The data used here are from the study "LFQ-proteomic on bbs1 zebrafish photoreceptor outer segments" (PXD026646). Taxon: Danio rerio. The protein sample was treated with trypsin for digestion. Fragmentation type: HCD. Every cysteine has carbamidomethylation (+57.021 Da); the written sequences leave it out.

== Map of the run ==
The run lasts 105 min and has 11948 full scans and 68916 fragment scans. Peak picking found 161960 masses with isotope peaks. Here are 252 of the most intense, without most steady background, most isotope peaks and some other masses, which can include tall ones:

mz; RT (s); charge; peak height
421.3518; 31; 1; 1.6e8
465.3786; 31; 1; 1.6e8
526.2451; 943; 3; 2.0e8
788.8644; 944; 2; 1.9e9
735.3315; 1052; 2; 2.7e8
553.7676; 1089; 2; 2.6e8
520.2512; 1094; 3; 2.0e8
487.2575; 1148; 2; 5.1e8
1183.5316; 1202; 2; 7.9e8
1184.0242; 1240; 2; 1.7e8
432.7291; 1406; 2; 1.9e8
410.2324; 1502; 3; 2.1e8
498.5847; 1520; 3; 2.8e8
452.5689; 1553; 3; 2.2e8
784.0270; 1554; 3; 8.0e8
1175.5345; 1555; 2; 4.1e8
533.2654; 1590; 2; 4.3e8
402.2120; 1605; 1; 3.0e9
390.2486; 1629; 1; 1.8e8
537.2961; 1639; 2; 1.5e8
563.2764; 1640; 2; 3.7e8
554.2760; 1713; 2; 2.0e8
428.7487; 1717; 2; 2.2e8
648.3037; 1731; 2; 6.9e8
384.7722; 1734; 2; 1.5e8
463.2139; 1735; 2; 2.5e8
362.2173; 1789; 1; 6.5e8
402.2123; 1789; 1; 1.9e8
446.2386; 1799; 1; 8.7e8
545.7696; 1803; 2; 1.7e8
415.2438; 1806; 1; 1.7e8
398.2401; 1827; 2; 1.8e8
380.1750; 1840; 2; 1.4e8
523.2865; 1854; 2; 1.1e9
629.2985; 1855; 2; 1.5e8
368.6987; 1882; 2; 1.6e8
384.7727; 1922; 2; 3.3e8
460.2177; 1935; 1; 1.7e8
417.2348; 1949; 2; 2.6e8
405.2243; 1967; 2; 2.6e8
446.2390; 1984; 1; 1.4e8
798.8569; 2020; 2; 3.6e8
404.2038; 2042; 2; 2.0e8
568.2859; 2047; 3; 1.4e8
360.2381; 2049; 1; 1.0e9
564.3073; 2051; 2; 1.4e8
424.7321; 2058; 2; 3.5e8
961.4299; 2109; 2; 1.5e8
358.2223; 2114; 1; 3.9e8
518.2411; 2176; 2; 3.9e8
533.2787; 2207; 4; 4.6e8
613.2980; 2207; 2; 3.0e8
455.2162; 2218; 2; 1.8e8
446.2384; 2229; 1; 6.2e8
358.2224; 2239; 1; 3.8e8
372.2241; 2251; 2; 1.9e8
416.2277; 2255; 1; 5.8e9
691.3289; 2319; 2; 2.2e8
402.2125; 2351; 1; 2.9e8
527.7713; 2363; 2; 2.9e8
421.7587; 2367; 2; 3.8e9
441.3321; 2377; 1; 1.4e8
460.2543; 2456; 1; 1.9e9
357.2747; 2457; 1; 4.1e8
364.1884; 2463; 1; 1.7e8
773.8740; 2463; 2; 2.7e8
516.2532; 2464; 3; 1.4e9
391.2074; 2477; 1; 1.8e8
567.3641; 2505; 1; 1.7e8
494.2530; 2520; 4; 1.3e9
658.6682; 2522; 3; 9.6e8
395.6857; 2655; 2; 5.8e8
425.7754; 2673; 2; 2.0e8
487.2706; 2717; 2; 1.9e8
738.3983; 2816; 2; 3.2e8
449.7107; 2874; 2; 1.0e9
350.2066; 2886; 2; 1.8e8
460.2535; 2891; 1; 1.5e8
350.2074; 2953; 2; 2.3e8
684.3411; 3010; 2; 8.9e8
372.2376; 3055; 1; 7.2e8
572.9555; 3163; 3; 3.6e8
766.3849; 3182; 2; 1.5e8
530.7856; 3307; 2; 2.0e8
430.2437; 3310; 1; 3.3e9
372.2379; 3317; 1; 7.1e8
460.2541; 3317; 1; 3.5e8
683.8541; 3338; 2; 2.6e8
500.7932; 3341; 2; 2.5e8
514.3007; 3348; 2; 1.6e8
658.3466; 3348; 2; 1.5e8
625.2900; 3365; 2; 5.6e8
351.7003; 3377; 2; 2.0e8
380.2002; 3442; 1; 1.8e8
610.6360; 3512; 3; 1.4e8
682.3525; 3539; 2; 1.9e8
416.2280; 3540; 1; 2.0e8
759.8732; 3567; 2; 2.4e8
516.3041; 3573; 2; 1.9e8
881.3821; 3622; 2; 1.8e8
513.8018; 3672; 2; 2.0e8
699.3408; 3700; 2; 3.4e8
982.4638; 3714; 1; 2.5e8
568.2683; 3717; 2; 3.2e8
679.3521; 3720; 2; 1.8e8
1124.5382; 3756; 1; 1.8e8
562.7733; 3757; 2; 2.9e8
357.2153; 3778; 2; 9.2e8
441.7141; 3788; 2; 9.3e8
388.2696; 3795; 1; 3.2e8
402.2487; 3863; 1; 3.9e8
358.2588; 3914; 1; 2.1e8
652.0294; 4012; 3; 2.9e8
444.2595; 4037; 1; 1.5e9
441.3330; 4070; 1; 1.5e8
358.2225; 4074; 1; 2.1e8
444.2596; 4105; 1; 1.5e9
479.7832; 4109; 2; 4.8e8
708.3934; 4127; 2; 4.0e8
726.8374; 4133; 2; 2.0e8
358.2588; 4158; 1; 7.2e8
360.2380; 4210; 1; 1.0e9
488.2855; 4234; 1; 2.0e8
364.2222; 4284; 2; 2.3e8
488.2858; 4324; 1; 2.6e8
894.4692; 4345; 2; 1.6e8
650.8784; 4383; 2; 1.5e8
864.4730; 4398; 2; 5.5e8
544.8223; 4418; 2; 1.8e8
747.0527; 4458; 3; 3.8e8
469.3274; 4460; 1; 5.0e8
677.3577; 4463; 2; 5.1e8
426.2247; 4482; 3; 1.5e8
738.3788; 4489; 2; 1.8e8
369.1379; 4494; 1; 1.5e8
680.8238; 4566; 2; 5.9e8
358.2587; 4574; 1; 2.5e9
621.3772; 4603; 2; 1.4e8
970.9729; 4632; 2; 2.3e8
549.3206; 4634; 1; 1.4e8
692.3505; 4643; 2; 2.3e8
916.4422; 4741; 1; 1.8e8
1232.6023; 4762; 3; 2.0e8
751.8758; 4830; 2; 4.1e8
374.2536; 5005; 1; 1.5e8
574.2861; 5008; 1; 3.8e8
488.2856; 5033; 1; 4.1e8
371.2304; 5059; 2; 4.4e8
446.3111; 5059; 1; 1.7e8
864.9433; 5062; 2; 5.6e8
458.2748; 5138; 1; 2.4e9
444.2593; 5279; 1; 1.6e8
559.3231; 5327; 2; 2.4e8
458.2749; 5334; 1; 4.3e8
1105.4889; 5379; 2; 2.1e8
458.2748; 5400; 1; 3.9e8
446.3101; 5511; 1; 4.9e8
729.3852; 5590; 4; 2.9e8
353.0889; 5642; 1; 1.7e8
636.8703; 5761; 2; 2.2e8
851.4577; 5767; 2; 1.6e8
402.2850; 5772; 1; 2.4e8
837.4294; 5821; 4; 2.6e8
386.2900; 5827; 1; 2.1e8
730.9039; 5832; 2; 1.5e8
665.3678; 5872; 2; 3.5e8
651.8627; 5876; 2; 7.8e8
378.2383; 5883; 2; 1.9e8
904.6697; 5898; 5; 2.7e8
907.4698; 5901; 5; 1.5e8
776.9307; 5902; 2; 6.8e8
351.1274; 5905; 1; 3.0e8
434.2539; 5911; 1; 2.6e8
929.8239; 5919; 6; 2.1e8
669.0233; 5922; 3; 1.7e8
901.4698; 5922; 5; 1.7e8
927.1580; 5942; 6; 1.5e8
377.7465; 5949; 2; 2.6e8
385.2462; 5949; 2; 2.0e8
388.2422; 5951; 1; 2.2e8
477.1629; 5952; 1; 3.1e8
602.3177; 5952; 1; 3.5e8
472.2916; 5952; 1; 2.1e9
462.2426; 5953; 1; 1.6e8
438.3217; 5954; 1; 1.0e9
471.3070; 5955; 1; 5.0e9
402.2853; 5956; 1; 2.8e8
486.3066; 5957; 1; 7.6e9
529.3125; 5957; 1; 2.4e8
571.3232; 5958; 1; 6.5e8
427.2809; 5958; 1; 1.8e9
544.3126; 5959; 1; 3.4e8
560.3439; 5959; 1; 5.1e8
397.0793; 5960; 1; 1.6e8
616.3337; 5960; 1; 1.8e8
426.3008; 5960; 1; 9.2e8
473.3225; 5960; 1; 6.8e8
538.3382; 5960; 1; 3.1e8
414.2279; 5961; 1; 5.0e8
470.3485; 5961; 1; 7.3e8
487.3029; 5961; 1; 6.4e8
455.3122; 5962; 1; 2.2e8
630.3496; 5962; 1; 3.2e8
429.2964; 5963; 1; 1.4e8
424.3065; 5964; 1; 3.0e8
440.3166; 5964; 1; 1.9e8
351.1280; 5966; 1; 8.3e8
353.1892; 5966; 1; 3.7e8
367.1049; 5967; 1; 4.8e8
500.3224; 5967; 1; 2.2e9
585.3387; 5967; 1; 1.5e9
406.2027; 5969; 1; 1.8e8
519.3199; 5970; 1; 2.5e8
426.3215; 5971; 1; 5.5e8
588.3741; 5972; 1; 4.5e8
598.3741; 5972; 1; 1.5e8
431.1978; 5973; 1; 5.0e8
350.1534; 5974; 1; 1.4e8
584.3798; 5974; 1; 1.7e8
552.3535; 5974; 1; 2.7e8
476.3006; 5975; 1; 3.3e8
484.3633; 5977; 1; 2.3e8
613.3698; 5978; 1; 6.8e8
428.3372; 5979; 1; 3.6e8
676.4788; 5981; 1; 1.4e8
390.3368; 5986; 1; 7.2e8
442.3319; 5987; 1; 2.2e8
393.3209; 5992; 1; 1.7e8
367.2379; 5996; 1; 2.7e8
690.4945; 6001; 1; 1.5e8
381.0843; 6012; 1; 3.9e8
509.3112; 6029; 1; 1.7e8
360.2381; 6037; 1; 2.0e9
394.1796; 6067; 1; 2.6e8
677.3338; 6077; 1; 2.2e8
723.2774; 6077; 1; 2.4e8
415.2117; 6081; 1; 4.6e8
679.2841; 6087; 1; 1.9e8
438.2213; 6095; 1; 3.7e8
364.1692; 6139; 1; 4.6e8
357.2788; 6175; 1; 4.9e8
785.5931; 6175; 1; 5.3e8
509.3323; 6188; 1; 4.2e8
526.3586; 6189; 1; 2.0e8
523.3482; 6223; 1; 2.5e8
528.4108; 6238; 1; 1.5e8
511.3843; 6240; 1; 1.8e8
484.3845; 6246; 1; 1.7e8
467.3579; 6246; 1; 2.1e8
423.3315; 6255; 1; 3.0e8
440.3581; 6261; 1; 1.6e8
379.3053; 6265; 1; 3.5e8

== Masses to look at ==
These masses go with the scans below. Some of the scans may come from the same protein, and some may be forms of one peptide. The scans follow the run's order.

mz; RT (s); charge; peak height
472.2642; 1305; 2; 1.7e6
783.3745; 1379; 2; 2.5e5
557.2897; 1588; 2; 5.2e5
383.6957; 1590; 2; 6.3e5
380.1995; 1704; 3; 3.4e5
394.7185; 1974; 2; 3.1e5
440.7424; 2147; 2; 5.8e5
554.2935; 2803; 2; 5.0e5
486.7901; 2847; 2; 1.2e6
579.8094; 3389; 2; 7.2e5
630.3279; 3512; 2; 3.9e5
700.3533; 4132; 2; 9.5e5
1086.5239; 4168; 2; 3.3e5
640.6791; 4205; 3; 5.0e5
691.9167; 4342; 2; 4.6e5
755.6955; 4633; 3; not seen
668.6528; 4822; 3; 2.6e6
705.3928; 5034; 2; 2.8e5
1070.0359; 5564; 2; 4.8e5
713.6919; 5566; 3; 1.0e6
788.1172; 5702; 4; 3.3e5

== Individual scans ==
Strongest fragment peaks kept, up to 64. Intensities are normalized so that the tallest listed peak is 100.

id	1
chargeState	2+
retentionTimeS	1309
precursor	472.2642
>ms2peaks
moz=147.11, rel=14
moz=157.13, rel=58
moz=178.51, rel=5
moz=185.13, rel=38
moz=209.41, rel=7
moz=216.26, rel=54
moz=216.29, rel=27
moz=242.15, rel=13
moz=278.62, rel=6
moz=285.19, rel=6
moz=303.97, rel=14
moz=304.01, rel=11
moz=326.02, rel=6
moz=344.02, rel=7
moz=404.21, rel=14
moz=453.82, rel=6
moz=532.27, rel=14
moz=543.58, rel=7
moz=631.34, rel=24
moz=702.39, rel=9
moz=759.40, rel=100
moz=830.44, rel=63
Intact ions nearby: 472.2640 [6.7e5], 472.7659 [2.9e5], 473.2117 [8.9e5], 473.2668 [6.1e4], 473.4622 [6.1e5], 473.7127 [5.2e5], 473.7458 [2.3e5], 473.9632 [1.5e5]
Plausible peptides:
1. LAGGLEQQK (prob. 99%)
Annotated peaks: y1 = 147.11 | a2 = 157.13 | b2 = 185.13 | b3 = 242.15 | y4 = 532.27 | y7 = 759.40 | y8 = 830.44

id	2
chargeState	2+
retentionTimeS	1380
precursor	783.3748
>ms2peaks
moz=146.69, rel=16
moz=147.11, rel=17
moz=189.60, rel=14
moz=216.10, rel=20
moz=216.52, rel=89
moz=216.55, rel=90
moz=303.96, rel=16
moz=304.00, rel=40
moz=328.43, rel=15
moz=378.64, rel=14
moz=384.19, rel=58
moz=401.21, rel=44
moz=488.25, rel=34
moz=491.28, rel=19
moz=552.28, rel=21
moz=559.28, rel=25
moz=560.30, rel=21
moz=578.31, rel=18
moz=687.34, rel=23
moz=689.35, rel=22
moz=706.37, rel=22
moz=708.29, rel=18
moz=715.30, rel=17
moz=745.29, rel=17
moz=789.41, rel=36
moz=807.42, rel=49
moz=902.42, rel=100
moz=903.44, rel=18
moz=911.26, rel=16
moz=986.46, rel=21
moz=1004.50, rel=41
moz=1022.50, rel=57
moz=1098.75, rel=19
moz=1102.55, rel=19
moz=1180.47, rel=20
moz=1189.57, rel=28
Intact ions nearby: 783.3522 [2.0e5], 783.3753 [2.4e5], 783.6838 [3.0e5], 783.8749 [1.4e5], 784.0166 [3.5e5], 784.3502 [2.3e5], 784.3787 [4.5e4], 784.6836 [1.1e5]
Plausible peptides:
1. TSSTSSISQQASPER (prob. 99%)
Annotated peaks: y3-17 = 384.19 | y3 = 401.21 | y4 = 488.25 | y5 = 559.28 | y6 = 687.34 | y8 = 902.42 | y10 = 1102.55 | y11 = 1189.57

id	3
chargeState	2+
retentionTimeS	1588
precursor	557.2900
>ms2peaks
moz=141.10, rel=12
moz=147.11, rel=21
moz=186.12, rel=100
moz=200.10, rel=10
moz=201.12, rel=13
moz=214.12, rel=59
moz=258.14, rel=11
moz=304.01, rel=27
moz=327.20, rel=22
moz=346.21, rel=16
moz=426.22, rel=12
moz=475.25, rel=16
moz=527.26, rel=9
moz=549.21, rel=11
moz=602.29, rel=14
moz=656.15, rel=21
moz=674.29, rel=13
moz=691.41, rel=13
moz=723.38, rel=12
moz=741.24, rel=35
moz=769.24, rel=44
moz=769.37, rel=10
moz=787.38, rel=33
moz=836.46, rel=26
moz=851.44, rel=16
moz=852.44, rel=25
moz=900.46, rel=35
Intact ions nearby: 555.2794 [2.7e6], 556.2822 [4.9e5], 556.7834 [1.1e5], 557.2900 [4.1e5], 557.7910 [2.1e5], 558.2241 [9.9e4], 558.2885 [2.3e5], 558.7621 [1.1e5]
Plausible peptides:
1. NVILM[+15.9949]AHDGK (prob. 99%)
Annotated peaks: y1 = 147.11 | a2 = 186.12 | b2 = 214.12 | b3 = 327.20 | y5 = 527.26 | y6 = 674.29 | y7-64 = 723.38 | y7-18 = 769.37 | y7 = 787.38 | y8-64 = 836.46 | y8 = 900.46

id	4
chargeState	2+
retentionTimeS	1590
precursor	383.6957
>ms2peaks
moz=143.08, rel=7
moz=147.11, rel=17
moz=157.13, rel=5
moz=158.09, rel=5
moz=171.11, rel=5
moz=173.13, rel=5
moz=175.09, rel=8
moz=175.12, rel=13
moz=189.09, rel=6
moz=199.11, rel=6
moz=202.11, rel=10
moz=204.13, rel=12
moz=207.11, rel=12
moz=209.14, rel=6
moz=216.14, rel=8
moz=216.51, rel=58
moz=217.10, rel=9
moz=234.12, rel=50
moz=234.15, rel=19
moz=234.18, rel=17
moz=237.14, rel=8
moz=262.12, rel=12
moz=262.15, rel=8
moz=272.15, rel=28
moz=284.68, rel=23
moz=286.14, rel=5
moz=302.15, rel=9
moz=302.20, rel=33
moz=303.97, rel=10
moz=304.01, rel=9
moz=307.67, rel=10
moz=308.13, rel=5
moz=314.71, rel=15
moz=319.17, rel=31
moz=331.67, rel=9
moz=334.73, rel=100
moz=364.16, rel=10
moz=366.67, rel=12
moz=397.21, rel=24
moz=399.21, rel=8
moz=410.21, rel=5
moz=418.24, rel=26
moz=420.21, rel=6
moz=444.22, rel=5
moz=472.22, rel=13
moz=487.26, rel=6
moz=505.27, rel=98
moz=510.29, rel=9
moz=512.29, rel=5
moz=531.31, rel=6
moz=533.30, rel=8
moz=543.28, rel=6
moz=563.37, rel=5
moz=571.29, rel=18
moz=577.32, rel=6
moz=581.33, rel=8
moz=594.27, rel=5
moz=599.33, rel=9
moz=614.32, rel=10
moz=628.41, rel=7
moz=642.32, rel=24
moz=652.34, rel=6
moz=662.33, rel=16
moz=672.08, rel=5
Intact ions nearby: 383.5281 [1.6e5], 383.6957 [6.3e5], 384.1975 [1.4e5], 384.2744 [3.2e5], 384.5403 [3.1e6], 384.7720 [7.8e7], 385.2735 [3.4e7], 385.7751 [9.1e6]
Plausible peptides:
1. NFSVGSR (prob. 99%)
Annotated peaks: y1-17 = 158.09 | y1 = 175.12 | a2 = 234.12 | b2 = 262.12 | y2 = 262.15 | y3-17 = 302.15 | y3 = 319.17 | y4 = 418.24 | y5-18 = 487.26 | y5 = 505.27 | y6 = 652.34

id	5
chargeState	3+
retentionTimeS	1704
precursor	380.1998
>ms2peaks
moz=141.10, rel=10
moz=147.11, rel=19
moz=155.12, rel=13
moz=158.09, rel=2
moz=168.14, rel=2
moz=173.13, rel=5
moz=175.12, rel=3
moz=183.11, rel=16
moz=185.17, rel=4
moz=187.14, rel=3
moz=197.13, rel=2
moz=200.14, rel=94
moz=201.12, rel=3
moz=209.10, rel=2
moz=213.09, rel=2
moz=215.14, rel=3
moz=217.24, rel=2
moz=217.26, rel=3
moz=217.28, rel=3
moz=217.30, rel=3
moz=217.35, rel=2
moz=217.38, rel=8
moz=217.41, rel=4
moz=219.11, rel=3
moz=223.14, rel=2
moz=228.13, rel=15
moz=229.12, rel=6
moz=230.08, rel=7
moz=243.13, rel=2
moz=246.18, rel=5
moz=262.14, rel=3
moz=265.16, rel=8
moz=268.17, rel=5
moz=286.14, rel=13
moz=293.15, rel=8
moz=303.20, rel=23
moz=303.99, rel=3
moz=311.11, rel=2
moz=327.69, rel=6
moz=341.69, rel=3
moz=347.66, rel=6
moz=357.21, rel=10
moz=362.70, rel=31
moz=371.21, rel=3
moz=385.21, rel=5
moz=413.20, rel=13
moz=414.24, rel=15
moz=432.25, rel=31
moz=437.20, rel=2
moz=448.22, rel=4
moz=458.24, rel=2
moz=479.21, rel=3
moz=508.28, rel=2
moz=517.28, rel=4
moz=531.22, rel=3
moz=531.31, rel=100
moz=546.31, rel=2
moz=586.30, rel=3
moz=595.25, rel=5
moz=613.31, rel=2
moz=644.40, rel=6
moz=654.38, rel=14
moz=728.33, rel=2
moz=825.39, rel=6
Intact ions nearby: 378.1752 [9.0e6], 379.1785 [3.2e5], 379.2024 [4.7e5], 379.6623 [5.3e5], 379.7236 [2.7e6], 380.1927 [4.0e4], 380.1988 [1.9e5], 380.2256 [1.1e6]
Plausible peptides:
1. ITVPDTHEAR (prob. 90%)
Annotated peaks: y1-17 = 158.09 | y1 = 175.12 | a2 = 187.14 | b2-18 = 197.13 | b2 = 215.14 | y7(2+) = 413.20 | b5-18 = 508.28 | y5 = 613.31 | y6 = 728.33 | y7 = 825.39

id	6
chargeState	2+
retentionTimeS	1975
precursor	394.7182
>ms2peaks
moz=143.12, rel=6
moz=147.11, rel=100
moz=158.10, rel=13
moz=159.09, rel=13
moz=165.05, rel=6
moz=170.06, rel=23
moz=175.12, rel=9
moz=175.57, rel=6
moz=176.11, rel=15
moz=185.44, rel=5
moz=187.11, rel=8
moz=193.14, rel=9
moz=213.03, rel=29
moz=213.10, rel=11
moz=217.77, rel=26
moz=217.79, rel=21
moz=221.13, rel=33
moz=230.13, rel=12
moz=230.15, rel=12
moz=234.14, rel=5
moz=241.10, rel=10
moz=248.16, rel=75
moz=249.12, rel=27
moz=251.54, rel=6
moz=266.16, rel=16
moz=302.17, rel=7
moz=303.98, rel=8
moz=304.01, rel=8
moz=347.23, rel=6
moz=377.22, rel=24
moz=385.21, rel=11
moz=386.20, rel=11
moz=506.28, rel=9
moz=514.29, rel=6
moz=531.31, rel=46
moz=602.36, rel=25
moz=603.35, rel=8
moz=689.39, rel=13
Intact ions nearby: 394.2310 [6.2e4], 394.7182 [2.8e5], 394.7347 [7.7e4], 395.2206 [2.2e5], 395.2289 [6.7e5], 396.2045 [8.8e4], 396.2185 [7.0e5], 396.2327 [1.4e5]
Plausible peptides:
1. WAPSVTK (prob. 90%)
Annotated peaks: y1 = 147.11 | immonium W = 159.09 | SV internal = 187.11 | a2 = 230.13 | y2-18 = 230.15 | y2 = 248.16 | y5(2+) = 266.16 | y3 = 347.23 | PSVT internal = 385.21 | precursor-17(2+) = 386.20 | y5-17 = 514.29 | y5 = 531.31 | y6 = 602.36

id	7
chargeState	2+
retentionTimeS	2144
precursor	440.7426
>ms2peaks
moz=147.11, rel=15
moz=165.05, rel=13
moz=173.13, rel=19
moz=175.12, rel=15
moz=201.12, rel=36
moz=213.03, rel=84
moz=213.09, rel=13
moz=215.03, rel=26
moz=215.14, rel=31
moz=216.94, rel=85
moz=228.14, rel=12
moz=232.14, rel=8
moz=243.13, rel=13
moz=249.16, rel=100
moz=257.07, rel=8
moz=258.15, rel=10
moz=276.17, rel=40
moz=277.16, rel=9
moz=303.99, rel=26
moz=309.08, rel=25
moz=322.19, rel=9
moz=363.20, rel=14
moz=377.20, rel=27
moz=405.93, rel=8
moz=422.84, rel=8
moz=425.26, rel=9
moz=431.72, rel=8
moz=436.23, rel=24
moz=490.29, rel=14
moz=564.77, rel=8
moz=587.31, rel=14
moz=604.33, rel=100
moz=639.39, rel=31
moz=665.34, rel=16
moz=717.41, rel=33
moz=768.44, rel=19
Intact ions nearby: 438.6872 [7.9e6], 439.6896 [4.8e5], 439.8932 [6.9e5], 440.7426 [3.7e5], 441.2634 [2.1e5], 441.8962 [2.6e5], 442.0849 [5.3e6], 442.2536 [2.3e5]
Plausible peptides:
1. YINLTEK (prob. 90%)
Annotated peaks: y1 = 147.11 | a2 = 249.16 | y2-18 = 258.15 | a3 = 363.20 | y3 = 377.20 | y4 = 490.29 | y5-17 = 587.31 | y5 = 604.33 | y6 = 717.41

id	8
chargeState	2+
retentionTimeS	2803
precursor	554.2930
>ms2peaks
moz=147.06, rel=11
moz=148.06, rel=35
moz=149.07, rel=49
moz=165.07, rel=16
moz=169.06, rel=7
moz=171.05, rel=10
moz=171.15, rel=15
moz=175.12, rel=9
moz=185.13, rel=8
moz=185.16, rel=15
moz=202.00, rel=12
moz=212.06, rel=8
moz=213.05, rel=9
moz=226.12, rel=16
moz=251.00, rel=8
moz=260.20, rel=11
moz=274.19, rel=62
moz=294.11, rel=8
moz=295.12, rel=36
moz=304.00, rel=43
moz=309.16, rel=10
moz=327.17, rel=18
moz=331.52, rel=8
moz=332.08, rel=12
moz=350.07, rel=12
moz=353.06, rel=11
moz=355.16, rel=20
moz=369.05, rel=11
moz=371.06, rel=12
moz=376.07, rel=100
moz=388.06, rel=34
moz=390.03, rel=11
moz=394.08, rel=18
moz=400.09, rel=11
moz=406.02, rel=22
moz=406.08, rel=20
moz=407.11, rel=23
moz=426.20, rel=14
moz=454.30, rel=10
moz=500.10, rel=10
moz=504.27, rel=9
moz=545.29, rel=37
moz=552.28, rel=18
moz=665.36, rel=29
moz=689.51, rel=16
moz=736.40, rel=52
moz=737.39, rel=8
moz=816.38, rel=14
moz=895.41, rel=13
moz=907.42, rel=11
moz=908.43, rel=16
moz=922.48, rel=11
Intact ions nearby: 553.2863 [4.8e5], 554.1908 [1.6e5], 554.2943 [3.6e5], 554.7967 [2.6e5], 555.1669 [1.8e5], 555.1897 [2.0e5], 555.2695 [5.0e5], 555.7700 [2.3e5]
Plausible peptides:
1. QGSVALYDVR (prob. 99%)
Annotated peaks: b2-17 = 169.06 | y1 = 175.12 | y2 = 274.19 | b4-17 = 355.16 | b5-17 = 426.20 | precursor-18(2+) = 545.29 | y4 = 552.28 | y5 = 665.36 | y6 = 736.40 | b8-18 = 816.38

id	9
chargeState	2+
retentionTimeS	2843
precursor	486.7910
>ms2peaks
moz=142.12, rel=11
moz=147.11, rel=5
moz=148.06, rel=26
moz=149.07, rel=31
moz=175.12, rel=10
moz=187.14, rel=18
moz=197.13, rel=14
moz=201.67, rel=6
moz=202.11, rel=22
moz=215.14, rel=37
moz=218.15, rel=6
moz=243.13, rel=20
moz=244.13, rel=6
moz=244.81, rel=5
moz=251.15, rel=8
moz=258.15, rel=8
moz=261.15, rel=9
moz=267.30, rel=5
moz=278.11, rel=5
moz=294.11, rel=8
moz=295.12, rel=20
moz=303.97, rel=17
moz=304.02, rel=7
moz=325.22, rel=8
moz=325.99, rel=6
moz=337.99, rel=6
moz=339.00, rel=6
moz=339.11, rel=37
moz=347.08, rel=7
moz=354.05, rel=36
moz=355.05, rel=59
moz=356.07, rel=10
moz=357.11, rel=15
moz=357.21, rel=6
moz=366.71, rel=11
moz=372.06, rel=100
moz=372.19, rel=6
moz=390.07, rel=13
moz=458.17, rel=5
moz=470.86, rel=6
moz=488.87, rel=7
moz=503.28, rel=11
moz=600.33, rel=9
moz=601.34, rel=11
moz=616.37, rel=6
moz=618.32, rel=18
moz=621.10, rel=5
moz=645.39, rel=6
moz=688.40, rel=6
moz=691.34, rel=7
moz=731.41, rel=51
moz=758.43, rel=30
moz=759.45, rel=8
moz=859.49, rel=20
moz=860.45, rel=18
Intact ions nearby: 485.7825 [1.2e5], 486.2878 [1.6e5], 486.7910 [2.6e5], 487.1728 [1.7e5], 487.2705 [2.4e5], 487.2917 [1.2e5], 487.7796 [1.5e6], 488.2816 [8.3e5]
Plausible peptides:
1. ITAALLENK (prob. 90%)
Annotated peaks: y1 = 147.11 | a2 = 187.14 | b2-18 = 197.13 | b2 = 215.14 | y2-17 = 244.13 | y2 = 261.15 | b4 = 357.21 | y3-18 = 372.19 | y4 = 503.28 | y5 = 616.37 | y7 = 758.43 | y8 = 859.49

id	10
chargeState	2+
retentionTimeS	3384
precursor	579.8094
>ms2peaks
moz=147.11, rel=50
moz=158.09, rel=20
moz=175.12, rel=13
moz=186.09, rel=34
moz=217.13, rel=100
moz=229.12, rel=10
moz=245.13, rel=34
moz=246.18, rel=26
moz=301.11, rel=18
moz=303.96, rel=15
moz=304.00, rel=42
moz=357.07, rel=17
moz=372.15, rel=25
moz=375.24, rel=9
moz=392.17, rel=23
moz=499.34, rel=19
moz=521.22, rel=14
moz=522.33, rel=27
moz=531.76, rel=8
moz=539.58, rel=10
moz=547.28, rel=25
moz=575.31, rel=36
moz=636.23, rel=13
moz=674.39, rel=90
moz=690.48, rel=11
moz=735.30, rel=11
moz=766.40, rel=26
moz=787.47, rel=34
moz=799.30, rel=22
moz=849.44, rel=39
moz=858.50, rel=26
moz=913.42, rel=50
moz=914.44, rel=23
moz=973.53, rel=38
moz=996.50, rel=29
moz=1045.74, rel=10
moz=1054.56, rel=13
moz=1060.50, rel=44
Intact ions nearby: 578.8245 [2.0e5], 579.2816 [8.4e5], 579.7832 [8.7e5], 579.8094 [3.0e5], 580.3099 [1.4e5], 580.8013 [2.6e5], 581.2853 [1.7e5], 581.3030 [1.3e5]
Plausible peptides:
1. NADAIVAEVTR (prob. 99%)
Annotated peaks: a2 = 158.09 | y1 = 175.12 | b2 = 186.09 | b3 = 301.11 | b4 = 372.15 | y3 = 375.24 | y5 = 575.31 | y6 = 674.39 | y7 = 787.47 | y8 = 858.50 | y9 = 973.53

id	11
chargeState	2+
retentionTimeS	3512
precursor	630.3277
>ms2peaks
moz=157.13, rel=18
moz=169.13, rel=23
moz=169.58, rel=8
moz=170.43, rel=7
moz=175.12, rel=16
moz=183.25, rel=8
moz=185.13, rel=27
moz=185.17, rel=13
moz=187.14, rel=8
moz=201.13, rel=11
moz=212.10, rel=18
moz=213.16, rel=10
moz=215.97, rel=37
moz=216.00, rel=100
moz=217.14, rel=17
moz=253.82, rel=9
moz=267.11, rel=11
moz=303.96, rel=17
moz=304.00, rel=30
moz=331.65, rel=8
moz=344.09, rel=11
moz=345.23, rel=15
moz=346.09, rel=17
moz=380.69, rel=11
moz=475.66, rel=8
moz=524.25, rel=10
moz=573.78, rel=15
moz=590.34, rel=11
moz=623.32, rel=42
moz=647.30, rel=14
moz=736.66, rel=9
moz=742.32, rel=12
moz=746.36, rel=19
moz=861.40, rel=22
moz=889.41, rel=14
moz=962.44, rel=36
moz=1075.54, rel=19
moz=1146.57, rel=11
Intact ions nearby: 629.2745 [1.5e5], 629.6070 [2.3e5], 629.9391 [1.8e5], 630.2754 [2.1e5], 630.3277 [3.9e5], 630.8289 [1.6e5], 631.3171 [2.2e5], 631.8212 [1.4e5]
Plausible peptides:
1. IALTDVDEEVR (prob. 99%)
Annotated peaks: a2 = 157.13 | y1 = 175.12 | b2 = 185.13 | y10(2+) = 573.78 | y5 = 647.30 | y6 = 746.36 | y7 = 861.40 | y8 = 962.44 | y9 = 1075.54 | y10 = 1146.57

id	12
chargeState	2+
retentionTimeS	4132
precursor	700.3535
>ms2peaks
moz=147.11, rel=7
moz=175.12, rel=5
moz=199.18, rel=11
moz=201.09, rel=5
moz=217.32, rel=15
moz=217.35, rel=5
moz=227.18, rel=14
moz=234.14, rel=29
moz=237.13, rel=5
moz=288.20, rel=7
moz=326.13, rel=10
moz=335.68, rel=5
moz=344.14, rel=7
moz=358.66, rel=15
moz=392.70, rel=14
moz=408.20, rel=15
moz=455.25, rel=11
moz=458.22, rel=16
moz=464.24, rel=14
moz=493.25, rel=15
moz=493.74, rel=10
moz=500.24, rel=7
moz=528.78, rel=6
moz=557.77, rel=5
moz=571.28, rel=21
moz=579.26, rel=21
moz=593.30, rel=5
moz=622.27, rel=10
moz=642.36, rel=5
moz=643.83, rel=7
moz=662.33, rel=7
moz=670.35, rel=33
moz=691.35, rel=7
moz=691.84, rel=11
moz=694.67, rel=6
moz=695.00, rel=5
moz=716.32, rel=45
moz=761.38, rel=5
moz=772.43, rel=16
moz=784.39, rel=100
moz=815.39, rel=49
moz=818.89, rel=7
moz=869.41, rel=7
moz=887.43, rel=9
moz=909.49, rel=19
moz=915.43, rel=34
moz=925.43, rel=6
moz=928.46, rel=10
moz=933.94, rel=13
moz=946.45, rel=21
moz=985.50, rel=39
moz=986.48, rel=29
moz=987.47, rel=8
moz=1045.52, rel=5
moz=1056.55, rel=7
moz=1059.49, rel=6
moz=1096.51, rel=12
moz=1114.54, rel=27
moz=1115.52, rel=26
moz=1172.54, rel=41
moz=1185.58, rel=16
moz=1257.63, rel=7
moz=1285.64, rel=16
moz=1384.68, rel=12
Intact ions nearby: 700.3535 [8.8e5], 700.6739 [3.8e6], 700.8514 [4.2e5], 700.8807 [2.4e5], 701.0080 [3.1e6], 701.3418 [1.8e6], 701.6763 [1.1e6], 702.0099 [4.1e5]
Plausible peptides:
1. [+42.0106]-ATEFHNLQELR (prob. 90%)
Annotated peaks: y1 = 175.12 | y2 = 288.20 | b3-18 = 326.13 | b3 = 344.14 | y7(2+) = 455.25 | y8(2+) = 528.78 | y9(2+) = 593.30 | y10(2+) = 643.83 | precursor-18(2+) = 691.35 | precursor-17(2+) = 691.84 | y6 = 772.43 | y7 = 909.49 | y8 = 1056.55

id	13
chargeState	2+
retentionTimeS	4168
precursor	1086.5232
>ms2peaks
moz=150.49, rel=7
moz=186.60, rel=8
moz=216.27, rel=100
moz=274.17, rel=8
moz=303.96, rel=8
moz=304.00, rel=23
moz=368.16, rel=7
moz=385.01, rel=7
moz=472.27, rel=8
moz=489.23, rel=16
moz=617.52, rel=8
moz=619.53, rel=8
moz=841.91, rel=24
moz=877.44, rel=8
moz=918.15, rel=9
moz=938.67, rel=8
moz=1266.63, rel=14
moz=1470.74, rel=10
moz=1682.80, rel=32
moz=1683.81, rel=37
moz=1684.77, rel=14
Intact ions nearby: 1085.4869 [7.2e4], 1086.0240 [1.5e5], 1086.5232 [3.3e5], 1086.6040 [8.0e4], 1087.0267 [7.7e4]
Plausible peptides:
1. TSTQAPDGFGLSTGGANYSLAR isolated at M+1 (prob. 60%)
Annotated peaks: b5 = 489.23 | y17(2+) = 841.91 | y18(2+) = 877.44 | y13 = 1266.63 | y15 = 1470.74 | y17 = 1682.80 | y17+i = 1683.81

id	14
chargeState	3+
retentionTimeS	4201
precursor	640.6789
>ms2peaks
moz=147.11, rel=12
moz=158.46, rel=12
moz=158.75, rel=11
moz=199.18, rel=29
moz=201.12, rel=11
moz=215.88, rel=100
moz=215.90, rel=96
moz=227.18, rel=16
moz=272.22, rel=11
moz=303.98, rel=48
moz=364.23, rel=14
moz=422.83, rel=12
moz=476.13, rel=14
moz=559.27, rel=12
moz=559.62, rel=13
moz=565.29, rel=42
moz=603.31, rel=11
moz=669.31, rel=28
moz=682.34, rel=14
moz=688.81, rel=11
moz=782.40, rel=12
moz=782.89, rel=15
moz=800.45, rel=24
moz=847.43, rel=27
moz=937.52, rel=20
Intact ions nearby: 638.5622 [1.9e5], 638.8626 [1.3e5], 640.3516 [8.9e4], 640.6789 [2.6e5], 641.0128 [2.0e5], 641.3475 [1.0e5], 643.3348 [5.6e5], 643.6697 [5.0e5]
Plausible peptides:
1. ILHDVEYLHSELNPLK (prob. 90%)
Annotated peaks: y1 = 147.11 | a2 = 199.18 | b2 = 227.18 | b3 = 364.23 | y14(3+) = 565.29 | b13(2+) = 782.40 | b13(2+)+i = 782.89 | y7 = 800.45 | y14(2+) = 847.43 | y8 = 937.52

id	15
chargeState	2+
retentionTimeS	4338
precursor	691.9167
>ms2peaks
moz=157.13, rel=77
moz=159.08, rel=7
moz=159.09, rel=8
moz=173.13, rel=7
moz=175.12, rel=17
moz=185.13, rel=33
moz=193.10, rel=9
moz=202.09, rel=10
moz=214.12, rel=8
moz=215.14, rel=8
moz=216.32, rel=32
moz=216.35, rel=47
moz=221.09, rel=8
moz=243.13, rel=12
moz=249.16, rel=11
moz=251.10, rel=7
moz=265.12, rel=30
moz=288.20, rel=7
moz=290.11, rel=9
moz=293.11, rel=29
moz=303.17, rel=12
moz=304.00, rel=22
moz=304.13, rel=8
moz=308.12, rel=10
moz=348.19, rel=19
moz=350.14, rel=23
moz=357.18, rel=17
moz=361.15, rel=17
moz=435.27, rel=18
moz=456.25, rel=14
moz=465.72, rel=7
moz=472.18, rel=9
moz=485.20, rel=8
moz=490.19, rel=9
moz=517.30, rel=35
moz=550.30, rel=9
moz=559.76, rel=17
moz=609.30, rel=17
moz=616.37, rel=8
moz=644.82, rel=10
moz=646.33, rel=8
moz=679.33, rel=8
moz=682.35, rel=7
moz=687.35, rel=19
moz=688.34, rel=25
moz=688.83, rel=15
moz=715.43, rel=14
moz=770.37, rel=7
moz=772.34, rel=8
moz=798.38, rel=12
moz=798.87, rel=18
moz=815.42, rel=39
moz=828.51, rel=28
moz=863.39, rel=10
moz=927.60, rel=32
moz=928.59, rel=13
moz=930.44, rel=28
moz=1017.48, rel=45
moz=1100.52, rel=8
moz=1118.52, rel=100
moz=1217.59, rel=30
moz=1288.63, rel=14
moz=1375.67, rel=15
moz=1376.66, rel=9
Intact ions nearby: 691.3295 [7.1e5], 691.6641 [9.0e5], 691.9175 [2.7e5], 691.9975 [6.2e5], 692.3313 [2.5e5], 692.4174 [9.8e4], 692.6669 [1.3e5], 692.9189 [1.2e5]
Plausible peptides:
1. LENVVLVVPATTK (prob. 90%)
Annotated peaks: a2 = 215.14 | b2 = 243.13 | b3 = 357.18 | b4 = 456.25 | y5 = 517.30 | y6 = 616.37 | y7 = 715.43 | y8 = 828.51 | y9 = 927.60

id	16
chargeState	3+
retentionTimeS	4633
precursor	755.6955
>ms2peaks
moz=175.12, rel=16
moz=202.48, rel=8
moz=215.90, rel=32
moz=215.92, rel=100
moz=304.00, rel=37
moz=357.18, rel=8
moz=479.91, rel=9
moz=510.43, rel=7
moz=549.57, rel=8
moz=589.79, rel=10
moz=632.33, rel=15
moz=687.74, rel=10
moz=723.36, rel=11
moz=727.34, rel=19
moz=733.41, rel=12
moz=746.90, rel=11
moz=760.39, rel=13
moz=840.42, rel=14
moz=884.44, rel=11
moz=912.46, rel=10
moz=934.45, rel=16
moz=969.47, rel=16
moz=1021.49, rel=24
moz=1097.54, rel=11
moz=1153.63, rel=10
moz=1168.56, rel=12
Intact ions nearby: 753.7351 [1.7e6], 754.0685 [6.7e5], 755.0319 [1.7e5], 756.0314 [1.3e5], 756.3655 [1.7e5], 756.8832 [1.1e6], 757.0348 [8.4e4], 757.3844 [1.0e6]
Plausible peptides:
1. EVHDFVLEQFSSSQSELQR (prob. 99%)
Annotated peaks: y1 = 175.12 | y5 = 632.33 | b6 = 727.34 | y6 = 760.39 | b7 = 840.42 | y15-17(2+) = 884.44 | y8 = 934.45 | b8 = 969.47 | y9 = 1021.49 | b9 = 1097.54 | y10 = 1168.56

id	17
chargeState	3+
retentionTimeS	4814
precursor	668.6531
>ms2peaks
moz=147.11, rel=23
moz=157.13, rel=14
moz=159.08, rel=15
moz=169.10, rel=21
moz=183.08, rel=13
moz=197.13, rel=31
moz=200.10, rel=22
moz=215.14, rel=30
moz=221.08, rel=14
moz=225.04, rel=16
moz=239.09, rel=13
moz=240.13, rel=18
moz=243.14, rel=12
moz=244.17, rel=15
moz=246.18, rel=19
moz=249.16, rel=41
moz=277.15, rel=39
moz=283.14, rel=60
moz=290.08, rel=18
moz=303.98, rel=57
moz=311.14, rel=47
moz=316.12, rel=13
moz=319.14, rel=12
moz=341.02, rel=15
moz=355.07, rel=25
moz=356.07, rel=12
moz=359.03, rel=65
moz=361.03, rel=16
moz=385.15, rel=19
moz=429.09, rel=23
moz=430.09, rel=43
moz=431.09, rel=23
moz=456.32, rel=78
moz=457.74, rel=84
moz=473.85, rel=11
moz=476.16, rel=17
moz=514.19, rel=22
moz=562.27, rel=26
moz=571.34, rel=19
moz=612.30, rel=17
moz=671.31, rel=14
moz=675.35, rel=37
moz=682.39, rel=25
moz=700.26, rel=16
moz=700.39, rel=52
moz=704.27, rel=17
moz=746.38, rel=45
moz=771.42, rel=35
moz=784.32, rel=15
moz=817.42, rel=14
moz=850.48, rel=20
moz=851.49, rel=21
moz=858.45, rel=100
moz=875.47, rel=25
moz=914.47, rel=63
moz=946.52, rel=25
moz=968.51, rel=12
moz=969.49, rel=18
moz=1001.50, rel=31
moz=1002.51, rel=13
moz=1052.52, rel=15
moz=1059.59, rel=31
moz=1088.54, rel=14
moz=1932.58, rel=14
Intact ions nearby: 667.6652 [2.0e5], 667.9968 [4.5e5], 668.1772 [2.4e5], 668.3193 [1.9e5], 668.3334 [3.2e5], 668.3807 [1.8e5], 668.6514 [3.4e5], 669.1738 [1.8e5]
Plausible peptides:
1. EICEWVEAQSAEDPLVK isolated at M+1 (prob. 99%)
Annotated peaks: y1 = 147.11 | a2 = 215.14 | b2 = 243.14 | y2 = 246.18 | b3-18 = 385.15 | y4 = 456.32 | CEW internal = 476.16 | b4-18 = 514.19 | y5 = 571.34 | y6 = 700.39 | y7 = 771.42 | y8 = 858.45 | y9-18 = 968.51 | y9-17 = 969.49

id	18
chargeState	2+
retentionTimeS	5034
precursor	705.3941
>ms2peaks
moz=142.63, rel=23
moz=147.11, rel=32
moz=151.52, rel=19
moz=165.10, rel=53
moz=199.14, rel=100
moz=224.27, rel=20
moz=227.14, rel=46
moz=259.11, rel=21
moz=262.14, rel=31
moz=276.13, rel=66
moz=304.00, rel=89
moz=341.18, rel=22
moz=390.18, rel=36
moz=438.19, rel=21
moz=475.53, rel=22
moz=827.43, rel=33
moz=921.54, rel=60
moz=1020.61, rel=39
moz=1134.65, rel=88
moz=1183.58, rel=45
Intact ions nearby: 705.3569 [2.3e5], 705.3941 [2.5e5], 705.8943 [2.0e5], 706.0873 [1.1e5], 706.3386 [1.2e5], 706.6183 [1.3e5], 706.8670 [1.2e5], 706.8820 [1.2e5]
Plausible peptides:
1. FQNVNSVTLFIK (prob. 90%)
Annotated peaks: y1 = 147.11 | b2-17 = 259.11 | b2 = 276.13 | b3 = 390.18 | y8 = 921.54 | y9 = 1020.61 | y10 = 1134.65

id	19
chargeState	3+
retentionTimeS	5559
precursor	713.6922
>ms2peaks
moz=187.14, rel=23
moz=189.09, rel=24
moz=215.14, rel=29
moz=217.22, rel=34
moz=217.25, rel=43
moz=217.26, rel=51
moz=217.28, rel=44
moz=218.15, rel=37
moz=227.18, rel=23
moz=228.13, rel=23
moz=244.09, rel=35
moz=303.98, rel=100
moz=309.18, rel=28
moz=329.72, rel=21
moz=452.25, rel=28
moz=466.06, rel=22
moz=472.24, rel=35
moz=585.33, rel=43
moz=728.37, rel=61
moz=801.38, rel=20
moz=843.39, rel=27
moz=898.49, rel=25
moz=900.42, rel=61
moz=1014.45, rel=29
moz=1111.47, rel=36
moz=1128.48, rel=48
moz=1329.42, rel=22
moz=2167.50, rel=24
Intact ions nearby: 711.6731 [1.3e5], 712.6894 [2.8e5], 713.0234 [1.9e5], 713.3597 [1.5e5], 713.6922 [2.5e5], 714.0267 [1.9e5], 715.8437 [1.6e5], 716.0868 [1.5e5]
Plausible peptides:
1. ITEQLIEAINNGDFEAYAK (prob. 99%)
Annotated peaks: a2 = 187.14 | b2 = 215.14 | y2 = 218.15 | LI internal = 227.18 | IN internal = 228.13 | y4 = 452.25 | b5 = 585.33 | y6 = 728.37 | y7 = 843.39 | b8 = 898.49 | y8 = 900.42 | y9 = 1014.45 | y10-17 = 1111.47

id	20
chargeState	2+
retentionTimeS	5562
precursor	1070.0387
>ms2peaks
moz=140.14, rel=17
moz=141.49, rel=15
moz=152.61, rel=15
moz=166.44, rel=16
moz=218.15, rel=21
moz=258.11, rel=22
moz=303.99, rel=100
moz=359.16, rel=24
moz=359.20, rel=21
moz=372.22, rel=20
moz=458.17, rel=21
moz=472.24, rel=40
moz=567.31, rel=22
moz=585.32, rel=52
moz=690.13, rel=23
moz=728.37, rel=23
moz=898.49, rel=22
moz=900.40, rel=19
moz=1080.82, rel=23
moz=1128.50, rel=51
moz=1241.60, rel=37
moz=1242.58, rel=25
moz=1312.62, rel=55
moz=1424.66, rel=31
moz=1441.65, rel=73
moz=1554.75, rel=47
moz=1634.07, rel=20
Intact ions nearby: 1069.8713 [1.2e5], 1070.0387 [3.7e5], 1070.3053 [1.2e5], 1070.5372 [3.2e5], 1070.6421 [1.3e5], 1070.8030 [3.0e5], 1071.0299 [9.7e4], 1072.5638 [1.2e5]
Same neutral mass as scan 19, at another charge and at about the same time. Shared peaks include scan 19's b5, b8, y2, y6 and y8.
Plausible peptides:
1. ITEQLIEAINNGDFEAYAK (prob. 99%)
Annotated peaks: y2 = 218.15 | EQ internal = 258.11 | TEQ internal = 359.16 | b4 = 472.24 | b5-18 = 567.31 | b5 = 585.32 | y6 = 728.37 | b8 = 898.49 | y8 = 900.40 | y10 = 1128.50 | y11 = 1241.60 | y12 = 1312.62 | y13-17 = 1424.66 | y13 = 1441.65 | y14 = 1554.75

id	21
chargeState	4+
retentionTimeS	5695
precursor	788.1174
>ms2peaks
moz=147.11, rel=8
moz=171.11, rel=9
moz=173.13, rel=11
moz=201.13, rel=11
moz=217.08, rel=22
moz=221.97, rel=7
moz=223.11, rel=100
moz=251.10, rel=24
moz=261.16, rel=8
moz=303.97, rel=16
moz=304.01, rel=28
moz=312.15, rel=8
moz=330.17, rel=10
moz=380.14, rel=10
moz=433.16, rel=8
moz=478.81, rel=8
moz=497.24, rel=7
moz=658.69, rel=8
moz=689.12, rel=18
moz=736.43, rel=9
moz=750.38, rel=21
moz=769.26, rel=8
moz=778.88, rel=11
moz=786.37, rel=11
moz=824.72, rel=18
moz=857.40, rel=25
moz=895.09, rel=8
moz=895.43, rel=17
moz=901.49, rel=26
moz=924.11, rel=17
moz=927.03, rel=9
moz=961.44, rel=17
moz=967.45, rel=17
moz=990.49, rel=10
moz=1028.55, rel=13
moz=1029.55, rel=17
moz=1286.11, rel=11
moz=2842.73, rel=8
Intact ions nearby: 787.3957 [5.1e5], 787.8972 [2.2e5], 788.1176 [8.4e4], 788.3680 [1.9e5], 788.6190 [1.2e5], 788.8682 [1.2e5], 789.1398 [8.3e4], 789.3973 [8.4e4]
Plausible peptides:
1. SYESLVDFDNHLDDLRNDWTNPEINK (prob. 90%)
Annotated peaks: y1 = 147.11 | a2 = 223.11 | b2 = 251.10 | y2 = 261.16 | ESL-18 internal = 312.15 | ESL internal = 330.17 | b3 = 380.14 | y12(2+) = 750.38 | y21(3+) = 857.40 | y22(3+) = 895.09 | y22(3+)+i = 895.43 | y23(3+) = 924.11 | y16(2+) = 990.49

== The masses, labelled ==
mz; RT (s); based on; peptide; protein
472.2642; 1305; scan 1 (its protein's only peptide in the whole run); LAGGLEQQK; irx7 (rests on one peptide)
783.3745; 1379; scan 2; TSSTSSISQQASPER; pi4kaa
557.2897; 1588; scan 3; NVILM[+15.9949]AHDGK; wdr7
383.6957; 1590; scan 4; NFSVGSR; camk2b1
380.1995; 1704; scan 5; ITVPDTHEAR; a variant or close relative of pi4kaa
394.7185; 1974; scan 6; WAPSVTK; pi4kaa
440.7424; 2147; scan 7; YINLTEK; pi4kaa
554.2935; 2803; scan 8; QGSVALYDVR; wdr7
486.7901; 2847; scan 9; ITAALLENK; emc8
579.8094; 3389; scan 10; NADAIVAEVTR; pi4kaa
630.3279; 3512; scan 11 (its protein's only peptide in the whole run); IALTDVDEEVR; ampd3a (rests on one peptide)
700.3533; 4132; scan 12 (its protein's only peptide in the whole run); [+42.0106]-ATEFHNLQELR; golga7ba (rests on one peptide)
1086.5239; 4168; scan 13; TSTQAPDGFGLSTGGANYSLAR isolated at M+1 (uncertain); wdr7, if the peptide is right
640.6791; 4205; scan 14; ILHDVEYLHSELNPLK; pi4kaa
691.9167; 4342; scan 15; LENVVLVVPATTK; xpnpep1
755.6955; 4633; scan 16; EVHDFVLEQFSSSQSELQR; pi4kaa
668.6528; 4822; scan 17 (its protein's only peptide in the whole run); EICEWVEAQSAEDPLVK isolated at M+1; gngt2a (rests on one peptide)
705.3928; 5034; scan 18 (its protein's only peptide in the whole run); FQNVNSVTLFIK; txnl1 (rests on one peptide)
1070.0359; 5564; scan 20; ITEQLIEAINNGDFEAYAK; camk2b1
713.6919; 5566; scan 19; ITEQLIEAINNGDFEAYAK; camk2b1
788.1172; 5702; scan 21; SYESLVDFDNHLDDLRNDWTNPEINK; emc8

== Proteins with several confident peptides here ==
- Scans 2, 5, 6, 7, 10, 14 and 16: 7 peptides of Phosphatidylinositol 4-kinase alpha (pi4kaa, A0A8M3AWF4) or of its close relatives.
- Scans 3 and 8: 2 peptides of WD repeat-containing protein 7 isoform X1 (wdr7, A0AC58IBW0). These scans cover residues 1354-1363 and 1455-1464 of its 1470 residues. Scan 13 may belong here too.
- Scans 4, 19 and 20: 2 peptides of calcium/calmodulin-dependent protein kinase (camk2b1, A0A8M9Q3H8). These scans cover residues 312-318 and 568-586 of its 693 residues.
- Scans 9 and 21: 2 peptides of Cox4 neighbor (emc8, Q7ZUY2). These scans cover residues 162-196 of its 202 residues.